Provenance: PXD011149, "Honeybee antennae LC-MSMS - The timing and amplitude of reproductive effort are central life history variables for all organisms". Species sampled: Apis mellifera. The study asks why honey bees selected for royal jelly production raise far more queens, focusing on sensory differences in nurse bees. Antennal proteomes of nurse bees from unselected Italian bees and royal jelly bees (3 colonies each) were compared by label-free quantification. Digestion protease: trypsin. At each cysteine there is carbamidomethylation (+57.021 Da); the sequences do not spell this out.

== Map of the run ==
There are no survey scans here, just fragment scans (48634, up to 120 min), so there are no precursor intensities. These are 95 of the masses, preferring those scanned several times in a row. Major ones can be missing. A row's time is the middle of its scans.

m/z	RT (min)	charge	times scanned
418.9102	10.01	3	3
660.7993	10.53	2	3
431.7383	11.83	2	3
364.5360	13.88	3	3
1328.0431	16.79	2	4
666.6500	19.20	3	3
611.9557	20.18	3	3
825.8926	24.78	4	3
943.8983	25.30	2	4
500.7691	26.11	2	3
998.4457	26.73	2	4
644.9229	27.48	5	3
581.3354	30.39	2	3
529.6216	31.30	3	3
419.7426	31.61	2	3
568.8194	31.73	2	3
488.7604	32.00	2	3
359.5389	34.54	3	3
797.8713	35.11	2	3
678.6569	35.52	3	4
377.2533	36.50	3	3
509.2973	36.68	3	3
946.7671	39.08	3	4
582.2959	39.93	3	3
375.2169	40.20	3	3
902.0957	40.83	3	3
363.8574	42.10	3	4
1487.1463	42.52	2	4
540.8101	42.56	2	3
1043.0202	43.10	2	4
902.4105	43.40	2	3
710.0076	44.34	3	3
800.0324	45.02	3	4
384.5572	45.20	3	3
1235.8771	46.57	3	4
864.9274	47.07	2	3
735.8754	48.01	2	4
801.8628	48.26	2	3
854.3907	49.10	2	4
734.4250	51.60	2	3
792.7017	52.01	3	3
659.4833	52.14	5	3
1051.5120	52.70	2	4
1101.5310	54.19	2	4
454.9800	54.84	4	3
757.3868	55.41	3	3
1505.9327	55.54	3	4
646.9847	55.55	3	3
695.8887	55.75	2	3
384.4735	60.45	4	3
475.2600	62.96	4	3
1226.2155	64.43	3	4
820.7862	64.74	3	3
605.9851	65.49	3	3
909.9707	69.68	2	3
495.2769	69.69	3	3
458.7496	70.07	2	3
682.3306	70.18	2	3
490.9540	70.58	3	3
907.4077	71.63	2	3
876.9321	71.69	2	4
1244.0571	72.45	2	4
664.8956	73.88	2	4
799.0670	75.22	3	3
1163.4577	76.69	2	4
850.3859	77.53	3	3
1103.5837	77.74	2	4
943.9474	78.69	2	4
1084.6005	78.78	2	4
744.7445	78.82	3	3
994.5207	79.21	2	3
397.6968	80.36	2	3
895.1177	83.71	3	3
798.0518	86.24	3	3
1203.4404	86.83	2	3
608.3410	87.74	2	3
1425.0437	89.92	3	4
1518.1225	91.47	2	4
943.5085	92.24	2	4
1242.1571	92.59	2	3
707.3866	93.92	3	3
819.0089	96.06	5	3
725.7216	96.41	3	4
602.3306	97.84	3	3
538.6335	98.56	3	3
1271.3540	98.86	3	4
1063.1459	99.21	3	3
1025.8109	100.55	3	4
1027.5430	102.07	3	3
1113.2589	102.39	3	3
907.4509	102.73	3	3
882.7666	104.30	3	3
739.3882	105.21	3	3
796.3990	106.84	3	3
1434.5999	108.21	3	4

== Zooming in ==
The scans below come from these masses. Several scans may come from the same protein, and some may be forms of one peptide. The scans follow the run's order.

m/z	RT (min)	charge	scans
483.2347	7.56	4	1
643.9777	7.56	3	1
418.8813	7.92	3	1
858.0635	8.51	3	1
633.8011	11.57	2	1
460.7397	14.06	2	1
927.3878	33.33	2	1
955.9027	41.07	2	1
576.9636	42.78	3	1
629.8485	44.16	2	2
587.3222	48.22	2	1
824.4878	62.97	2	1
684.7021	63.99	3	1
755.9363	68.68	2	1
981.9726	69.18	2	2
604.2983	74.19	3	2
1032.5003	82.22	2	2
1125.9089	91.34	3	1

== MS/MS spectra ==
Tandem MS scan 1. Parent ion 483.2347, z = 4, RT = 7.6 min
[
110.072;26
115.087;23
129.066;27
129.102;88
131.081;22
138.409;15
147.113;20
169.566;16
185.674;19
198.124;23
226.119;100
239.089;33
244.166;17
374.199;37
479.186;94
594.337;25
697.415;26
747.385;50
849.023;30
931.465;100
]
Proposed sequence: QQSSSQQPQPSPTQHHK (weak, 60%)
Protein: Protein PRRC2C isoform X1 (LOC409242, A0A7M7GBQ7), if the peptide is right
Labelled peaks:
110.072,immonium H
129.102,y1-H2O
147.113,y1
374.199,y6++
747.385,y6
931.465,y8

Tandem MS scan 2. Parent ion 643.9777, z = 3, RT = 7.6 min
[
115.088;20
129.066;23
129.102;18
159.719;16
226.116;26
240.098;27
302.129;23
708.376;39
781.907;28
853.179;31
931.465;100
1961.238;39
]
Proposed sequence: QQSSSQQPQPSPTQHHK (weak, 60%)
Protein: Protein PRRC2C isoform X1 (LOC409242, A0A7M7GBQ7), if the peptide is right
Labelled peaks:
129.102,y1-H2O
240.098,b2-NH3
931.465,y8

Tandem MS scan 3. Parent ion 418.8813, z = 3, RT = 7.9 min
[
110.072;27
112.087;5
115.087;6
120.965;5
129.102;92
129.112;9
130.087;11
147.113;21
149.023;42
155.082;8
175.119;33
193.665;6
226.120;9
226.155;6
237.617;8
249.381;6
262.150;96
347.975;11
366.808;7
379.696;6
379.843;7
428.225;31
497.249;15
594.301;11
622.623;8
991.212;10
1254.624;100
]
Proposed sequence: NERPQRPDSR (very strong, 99%)
Protein: Protein PRRC2C isoform X1 (LOC409242, A0A7M7GBQ7)
Labelled peaks:
112.087,immonium R-NH3
129.112,immonium R
175.119,y1
237.617,y4++
262.150,y2
379.696,y6++
428.225,y7++
497.249,b4
594.301,internal PQRPD
1254.624,precursor

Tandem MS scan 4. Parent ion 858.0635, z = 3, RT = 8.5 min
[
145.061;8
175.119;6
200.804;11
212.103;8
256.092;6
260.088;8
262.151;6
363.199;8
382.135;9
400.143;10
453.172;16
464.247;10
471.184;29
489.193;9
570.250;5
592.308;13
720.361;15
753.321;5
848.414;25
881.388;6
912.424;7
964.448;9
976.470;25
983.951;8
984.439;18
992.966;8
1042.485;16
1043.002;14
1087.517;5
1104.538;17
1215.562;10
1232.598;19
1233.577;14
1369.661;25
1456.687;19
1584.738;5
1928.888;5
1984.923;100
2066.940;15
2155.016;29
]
Proposed sequence: SGDGTAVGSQQQSHQQQQQQTTSR (very strong, 99%)
Protein: Protein PRRC2C isoform X1 (LOC409242, A0A7M7GBQ7)
Labelled peaks:
145.061,b2
175.119,y1
260.088,b3
262.151,y2
363.199,y3
400.143,b5-H2O
464.247,y4
471.184,b6-H2O
489.193,b6
570.250,b7-H2O
592.308,y5
720.361,y6
848.414,y7
912.424,y15-NH3++
964.448,y16++
976.470,y8
983.951,y17-H2O++
984.439,y17-NH3++
992.966,y17++
1042.485,y18++
1087.517,y9-NH3
1104.538,y9
1215.562,y10-NH3
1232.598,y10
1369.661,y11
1456.687,y12
1584.738,y13
1984.923,y17
2066.940,y18-NH3
2155.016,y19

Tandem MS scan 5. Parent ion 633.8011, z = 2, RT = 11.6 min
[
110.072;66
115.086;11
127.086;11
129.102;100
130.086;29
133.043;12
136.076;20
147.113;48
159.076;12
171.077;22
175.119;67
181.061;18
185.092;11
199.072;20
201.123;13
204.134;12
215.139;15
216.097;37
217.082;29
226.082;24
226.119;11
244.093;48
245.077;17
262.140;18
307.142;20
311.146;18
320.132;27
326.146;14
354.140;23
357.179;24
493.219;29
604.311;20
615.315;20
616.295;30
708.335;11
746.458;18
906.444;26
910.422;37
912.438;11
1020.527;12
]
Proposed sequence: NEITTSTNVCK (very strong, 99%)
Protein: Protein PRRC2C isoform X1 (LOC409242, A0A7M7GBQ7)
Labelled peaks:
129.102,y1-H2O
130.086,y1-NH3
133.043,immonium C(cam)
147.113,y1
216.097,a2
226.082,b2-H2O
244.093,b2
307.142,y2
357.179,b3
708.335,y6
910.422,y8

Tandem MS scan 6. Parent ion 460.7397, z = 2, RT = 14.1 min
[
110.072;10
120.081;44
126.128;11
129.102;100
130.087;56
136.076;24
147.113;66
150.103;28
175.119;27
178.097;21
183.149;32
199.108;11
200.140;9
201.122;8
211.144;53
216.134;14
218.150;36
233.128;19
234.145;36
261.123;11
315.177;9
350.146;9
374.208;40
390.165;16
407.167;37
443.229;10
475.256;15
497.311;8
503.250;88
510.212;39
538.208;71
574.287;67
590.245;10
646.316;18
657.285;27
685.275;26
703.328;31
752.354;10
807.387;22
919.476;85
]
Proposed sequence: LPYSPTDK (weak, 60%)
Protein: Uncharacterized protein MAL13P1.304 isoform X1 (LOC100577903, A0A7M7GJP2), if the peptide is right
Labelled peaks:
129.102,y1-H2O
130.087,y1-NH3
136.076,immonium Y
147.113,y1
183.149,a2
211.144,b2
374.208,b3
443.229,b4-H2O
807.387,y7

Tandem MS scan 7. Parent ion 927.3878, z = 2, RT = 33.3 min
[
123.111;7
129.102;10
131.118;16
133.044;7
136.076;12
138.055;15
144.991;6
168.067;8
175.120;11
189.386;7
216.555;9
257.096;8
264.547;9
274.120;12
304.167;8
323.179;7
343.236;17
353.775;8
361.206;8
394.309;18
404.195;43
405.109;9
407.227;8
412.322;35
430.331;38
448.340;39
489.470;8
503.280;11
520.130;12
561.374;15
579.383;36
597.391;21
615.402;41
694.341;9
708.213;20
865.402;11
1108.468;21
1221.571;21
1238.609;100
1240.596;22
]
Proposed sequence: LCDEDINECLTSPCK (strong, 90%)
Protein: Protein eyes shut (LOC726433, A0A7M7GT44)
Labelled peaks:
129.102,y1-H2O
133.044,immonium C(cam)
274.120,b2
404.195,y3
865.402,y7
1108.468,y9
1221.571,y10

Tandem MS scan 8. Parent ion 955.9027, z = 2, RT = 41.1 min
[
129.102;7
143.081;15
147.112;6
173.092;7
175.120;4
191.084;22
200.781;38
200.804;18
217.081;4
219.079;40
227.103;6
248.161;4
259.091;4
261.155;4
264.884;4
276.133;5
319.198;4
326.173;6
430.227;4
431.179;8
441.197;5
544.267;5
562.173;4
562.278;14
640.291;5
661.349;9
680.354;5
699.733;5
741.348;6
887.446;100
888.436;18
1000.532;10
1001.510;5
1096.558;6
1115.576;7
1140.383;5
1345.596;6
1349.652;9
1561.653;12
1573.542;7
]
Proposed sequence: SMMSEDDDLPEVDQATK (very strong, 99%)
Protein: Translocating chain-associated membrane protein 1-like 1 (410172, A0A7M7IJP6)
Labelled peaks:
129.102,y1-H2O
147.112,y1
173.092,internal AT
191.084,a2
217.081,internal SE
219.079,b2
227.103,internal PE
248.161,y2
319.198,y3
326.173,internal DLP
430.227,y4-NH3
441.197,internal DDLP
544.267,y5-H2O
562.278,y5
640.291,internal PEVDQA
661.349,y6
887.446,y8
1000.532,y9
1345.596,y12

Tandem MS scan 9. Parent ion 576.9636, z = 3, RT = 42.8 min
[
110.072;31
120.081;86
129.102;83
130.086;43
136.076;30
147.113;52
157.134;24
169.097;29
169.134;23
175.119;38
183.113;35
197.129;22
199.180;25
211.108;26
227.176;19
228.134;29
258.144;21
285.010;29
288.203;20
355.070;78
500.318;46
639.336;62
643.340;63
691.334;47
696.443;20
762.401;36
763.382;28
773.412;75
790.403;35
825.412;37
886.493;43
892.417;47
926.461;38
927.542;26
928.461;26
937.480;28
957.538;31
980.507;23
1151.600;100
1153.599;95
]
Proposed sequence: KEWMKSPENPLNQK (weak, 60%)
Protein: Coiled-coil domain-containing protein 124 (410897, A0A7M7R6R8), if the peptide is right
Labelled peaks:
129.102,y1-H2O
130.086,y1-NH3
147.113,y1
258.144,b2
643.340,y11++
762.401,a6
790.403,b6
825.412,y7-NH3

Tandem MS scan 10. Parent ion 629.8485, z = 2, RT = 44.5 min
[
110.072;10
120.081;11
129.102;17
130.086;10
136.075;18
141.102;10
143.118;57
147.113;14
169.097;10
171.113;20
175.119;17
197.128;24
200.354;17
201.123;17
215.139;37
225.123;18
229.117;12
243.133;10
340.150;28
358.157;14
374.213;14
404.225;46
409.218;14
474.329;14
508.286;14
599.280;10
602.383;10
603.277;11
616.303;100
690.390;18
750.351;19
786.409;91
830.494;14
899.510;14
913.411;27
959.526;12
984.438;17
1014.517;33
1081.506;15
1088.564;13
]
Proposed sequence: AVEEDIQTIIK (very strong, 99%)
Protein: 26S proteasome regulatory subunit 7 (LOC551343, A0A7M7H7B8)
Labelled peaks:
129.102,y1-H2O
130.086,y1-NH3
143.118,a2
147.113,y1
171.113,b2
474.329,y4
602.383,y5
830.494,y7
959.526,y8
1088.564,y9
Apparently also in the isolation window: EIDIGIPDATGR [z=2] - y1 175.119, b2 243.133, b3 358.157, y4 404.225, y6 616.303, y8 786.409, y10 1014.517

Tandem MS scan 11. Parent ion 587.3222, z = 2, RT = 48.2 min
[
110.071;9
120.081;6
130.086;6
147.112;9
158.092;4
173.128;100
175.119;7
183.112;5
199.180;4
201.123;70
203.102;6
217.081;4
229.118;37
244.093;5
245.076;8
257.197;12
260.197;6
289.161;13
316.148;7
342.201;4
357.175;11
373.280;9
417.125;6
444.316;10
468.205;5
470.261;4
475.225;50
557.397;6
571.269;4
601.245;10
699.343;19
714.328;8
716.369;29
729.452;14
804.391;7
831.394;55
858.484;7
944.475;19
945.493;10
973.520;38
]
Proposed sequence: SLDEGDIALLK (very strong, 99%)
Protein: 26S proteasome regulatory subunit 7 (LOC551343, A0A7M7H7B8)
Labelled peaks:
130.086,y1-NH3
147.112,y1
173.128,a2
183.112,b2-H2O
201.123,b2
217.081,internal DE-CO
245.076,internal DE
260.197,y2
316.148,b3
357.175,internal GDIA
373.280,y3
417.125,internal DEGD
444.316,y4
557.397,y5
729.452,y7
858.484,y8
973.520,y9
Apparently also in the isolation window: DLLDQIGEGGR [z=2] - y1 175.119, b2 229.118, y3 289.161, b3 342.201, y5 475.225, y7 716.369, y8 831.394, y9 944.475

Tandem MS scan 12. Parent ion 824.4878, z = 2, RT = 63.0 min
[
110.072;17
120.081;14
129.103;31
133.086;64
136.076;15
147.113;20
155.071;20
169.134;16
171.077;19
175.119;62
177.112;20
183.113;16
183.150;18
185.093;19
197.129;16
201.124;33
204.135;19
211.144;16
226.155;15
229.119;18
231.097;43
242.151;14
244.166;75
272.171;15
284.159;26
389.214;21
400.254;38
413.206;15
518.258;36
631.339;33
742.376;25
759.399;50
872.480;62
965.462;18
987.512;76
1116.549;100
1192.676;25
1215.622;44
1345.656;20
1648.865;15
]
Proposed sequence: IPSTGPPTISLQLVPK (moderate, 70%)
Protein: Phosphopantothenate--cysteine ligase (411581, A0A7M7R5L9), if the peptide is right
Labelled peaks:
129.103,y1-H2O
147.113,y1
183.150,a2
211.144,b2
226.155,y2-H2O
244.166,y2
1192.676,b12

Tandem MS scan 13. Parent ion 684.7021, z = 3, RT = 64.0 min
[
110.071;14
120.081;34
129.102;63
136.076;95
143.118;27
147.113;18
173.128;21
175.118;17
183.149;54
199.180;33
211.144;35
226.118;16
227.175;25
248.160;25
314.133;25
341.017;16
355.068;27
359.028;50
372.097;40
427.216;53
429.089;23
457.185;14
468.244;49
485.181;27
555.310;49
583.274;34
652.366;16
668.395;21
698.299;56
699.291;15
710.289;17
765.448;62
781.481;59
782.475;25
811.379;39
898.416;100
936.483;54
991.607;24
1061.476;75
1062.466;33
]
Proposed sequence: LIKPSELPIYSIDDGYTK (very strong, 99%)
Protein: MICOS complex subunit (552009, A0A7M7RAH0)
Labelled peaks:
129.102,y1-H2O
136.076,immonium Y
147.113,y1
183.149,internal LP-CO
199.180,a2
211.144,internal LP
227.175,b2
248.160,y2
314.133,internal PSE
427.216,internal PSEL
468.244,y4
583.274,y5
668.395,b6
698.299,y6
781.481,b7
811.379,y7
898.416,y8
991.607,b9
1061.476,y9

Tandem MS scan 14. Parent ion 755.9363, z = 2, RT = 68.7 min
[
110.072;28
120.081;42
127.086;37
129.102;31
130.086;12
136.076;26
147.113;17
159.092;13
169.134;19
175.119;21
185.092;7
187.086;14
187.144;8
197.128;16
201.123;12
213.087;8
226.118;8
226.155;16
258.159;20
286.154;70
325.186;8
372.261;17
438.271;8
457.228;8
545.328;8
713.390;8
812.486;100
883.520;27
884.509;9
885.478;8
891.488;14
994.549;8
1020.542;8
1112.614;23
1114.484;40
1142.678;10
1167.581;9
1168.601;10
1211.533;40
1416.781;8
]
Proposed sequence: VWITQAPGLGLVEK (strong, 90%)
Protein: Regulator of gene activity protein (552826, A0A7M6UQ76)
Labelled peaks:
129.102,y1-H2O
130.086,y1-NH3
147.113,y1
159.092,immonium W
226.118,internal APG
258.159,a2
286.154,b2
325.186,internal PGLG
438.271,internal PGLGL
545.328,y5
812.486,y8
883.520,y9
994.549,y10-NH3
1112.614,y11

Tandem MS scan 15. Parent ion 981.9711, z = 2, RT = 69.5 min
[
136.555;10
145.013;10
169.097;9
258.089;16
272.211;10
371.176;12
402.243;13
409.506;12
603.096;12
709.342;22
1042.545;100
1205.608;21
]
Proposed sequence: QMPCIQYPSIVEDNIR (weak, 60%)
Protein: MICOS complex subunit (552009, A0A7M7RAH0), if the peptide is right
Labelled peaks:
258.089,internal PC
371.176,internal PCI
402.243,y3
1042.545,y9
1205.608,y10

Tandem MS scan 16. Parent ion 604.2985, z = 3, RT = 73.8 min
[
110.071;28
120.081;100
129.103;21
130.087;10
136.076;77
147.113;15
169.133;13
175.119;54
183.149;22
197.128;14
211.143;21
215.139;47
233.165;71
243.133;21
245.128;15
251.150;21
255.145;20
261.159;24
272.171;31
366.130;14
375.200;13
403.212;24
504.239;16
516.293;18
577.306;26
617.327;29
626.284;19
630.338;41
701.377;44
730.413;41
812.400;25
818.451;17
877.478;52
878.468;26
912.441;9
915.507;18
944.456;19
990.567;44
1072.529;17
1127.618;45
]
Proposed sequence: FISDYLQDQANLMPR (very strong, 99%)
Protein: MICOS complex subunit (552009, A0A7M7RAH0)
Labelled peaks:
120.081,immonium F
136.076,immonium Y
175.119,y1
233.165,a2
255.145,y2-NH3
261.159,b2
272.171,y2
366.130,internal SDY
403.212,y3
516.293,y4
626.284,b5
630.338,y5
701.377,y6
812.400,y7-NH3
944.456,y8
1072.529,y9

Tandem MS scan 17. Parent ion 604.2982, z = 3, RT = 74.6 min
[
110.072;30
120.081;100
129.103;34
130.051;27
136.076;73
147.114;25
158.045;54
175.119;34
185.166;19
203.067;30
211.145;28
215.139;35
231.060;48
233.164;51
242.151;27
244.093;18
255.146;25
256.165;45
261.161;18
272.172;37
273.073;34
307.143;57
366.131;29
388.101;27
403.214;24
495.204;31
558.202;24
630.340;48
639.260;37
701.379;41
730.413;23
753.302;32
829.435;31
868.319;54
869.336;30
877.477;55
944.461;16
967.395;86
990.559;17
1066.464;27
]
The same precursor as scan 16. The peaks in common include scan 16's b2, y1, y2, y3, y5, y6 and y8.
Proposed sequence: FISDYLQDQANLMPR (very strong, 99%)
Protein: MICOS complex subunit (552009, A0A7M7RAH0)
Labelled peaks:
120.081,immonium F
136.076,immonium Y
175.119,y1
233.164,a2
255.146,y2-NH3
261.161,b2
272.172,y2
366.131,internal SDY
403.214,y3
630.340,y5
701.379,y6
829.435,y7
944.461,y8

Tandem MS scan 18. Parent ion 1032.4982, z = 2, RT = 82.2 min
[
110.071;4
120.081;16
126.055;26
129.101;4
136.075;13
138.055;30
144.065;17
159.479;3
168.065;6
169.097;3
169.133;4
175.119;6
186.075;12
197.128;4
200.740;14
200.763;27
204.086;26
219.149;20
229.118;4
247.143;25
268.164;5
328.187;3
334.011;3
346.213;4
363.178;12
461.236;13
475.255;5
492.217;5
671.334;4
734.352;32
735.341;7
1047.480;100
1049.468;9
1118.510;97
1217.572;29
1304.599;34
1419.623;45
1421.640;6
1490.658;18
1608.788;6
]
Proposed sequence: FVVDLADSVAPTDIEEGMR (very strong, 99%)
Protein: 26S proteasome regulatory subunit 7 (LOC551343, A0A7M7H7B8)
Labelled peaks:
120.081,immonium F
169.097,internal AP
175.119,y1
219.149,a2
229.118,internal DL
247.143,b2
268.164,internal VAP
328.187,internal VDL
346.213,b3
363.178,y3
461.236,b4
492.217,y4
734.352,y6
1047.480,y9
1118.510,y10
1217.572,y11
1304.599,y12
1419.623,y13
1490.658,y14

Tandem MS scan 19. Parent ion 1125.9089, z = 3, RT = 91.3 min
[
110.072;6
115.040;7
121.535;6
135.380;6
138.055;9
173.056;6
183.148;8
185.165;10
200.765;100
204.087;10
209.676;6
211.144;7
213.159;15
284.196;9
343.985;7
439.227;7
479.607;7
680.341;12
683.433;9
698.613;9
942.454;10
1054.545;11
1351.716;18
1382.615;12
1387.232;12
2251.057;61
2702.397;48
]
Proposed sequence: ESDTGLAPPALWDLAADKQTLQNEQPLQVAR (weak, 60%)
Protein: 26S proteasome regulatory subunit 7 (LOC551343, A0A7M7H7B8), if the peptide is right
Labelled peaks:
680.341,internal PPALWD
683.433,y6
1054.545,y9
1351.716,y24++
1387.232,y25++
2702.397,y24

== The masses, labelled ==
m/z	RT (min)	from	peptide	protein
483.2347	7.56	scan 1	QQSSSQQPQPSPTQHHK (uncertain)	Protein PRRC2C isoform X1 (A0A7M7GBQ7), if the peptide is right
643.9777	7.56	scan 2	QQSSSQQPQPSPTQHHK (uncertain)	Protein PRRC2C isoform X1 (A0A7M7GBQ7), if the peptide is right
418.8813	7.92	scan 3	NERPQRPDSR	Protein PRRC2C isoform X1 (A0A7M7GBQ7)
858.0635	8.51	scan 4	SGDGTAVGSQQQSHQQQQQQTTSR	Protein PRRC2C isoform X1 (A0A7M7GBQ7)
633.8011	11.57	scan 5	NEITTSTNVCK	Protein PRRC2C isoform X1 (A0A7M7GBQ7)
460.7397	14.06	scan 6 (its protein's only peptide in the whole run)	LPYSPTDK (uncertain)	Uncharacterized protein MAL13P1.304 isoform X1 (A0A7M7GJP2), if the peptide is right (rests on one peptide)
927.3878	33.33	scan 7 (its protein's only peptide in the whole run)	LCDEDINECLTSPCK	Protein eyes shut (A0A7M7GT44) (rests on one peptide)
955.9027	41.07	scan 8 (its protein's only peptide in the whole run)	SMMSEDDDLPEVDQATK	Translocating chain-associated membrane protein 1-like 1 (A0A7M7IJP6) (rests on one peptide)
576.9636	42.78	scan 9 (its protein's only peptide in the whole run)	KEWMKSPENPLNQK (uncertain)	Coiled-coil domain-containing protein 124 (A0A7M7R6R8), if the peptide is right (rests on one peptide)
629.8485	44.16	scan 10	AVEEDIQTIIK	26S proteasome regulatory subunit 7 (A0A7M7H7B8)
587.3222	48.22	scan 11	SLDEGDIALLK	26S proteasome regulatory subunit 7 (A0A7M7H7B8)
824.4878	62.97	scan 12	IPSTGPPTISLQLVPK (uncertain)	Phosphopantothenate--cysteine ligase (A0A7M7R5L9), if the peptide is right
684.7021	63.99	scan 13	LIKPSELPIYSIDDGYTK	MICOS complex subunit (A0A7M7RAH0)
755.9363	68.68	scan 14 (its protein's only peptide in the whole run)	VWITQAPGLGLVEK	Regulator of gene activity protein (A0A7M6UQ76) (rests on one peptide)
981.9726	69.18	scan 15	QMPCIQYPSIVEDNIR (uncertain)	MICOS complex subunit (A0A7M7RAH0), if the peptide is right
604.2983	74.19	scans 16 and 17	FISDYLQDQANLMPR	MICOS complex subunit (A0A7M7RAH0)
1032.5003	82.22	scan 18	FVVDLADSVAPTDIEEGMR	26S proteasome regulatory subunit 7 (A0A7M7H7B8)
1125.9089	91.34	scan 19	ESDTGLAPPALWDLAADKQTLQNEQPLQVAR (uncertain)	26S proteasome regulatory subunit 7 (A0A7M7H7B8), if the peptide is right

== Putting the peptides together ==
- Scans 3, 4 and 5: 3 peptides of Protein PRRC2C isoform X1 (LOC409242, A0A7M7GBQ7). These scans cover residues 165-188, 912-921 and 2047-2057 of its 2630 residues. Scans 1 and 2 may belong here too.
- Scans 10, 11 and 18: 3 peptides of 26S proteasome regulatory subunit 7 (LOC551343, A0A7M7H7B8). These scans cover residues 25-35, 48-58 and 122-140 of its 434 residues. Scan 19 may belong here too.
- Scans 13, 16 and 17: 2 peptides of MICOS complex subunit (552009, A0A7M7RAH0). These scans cover residues 44-61 and 106-120 of its 245 residues. Scan 15 may belong here too.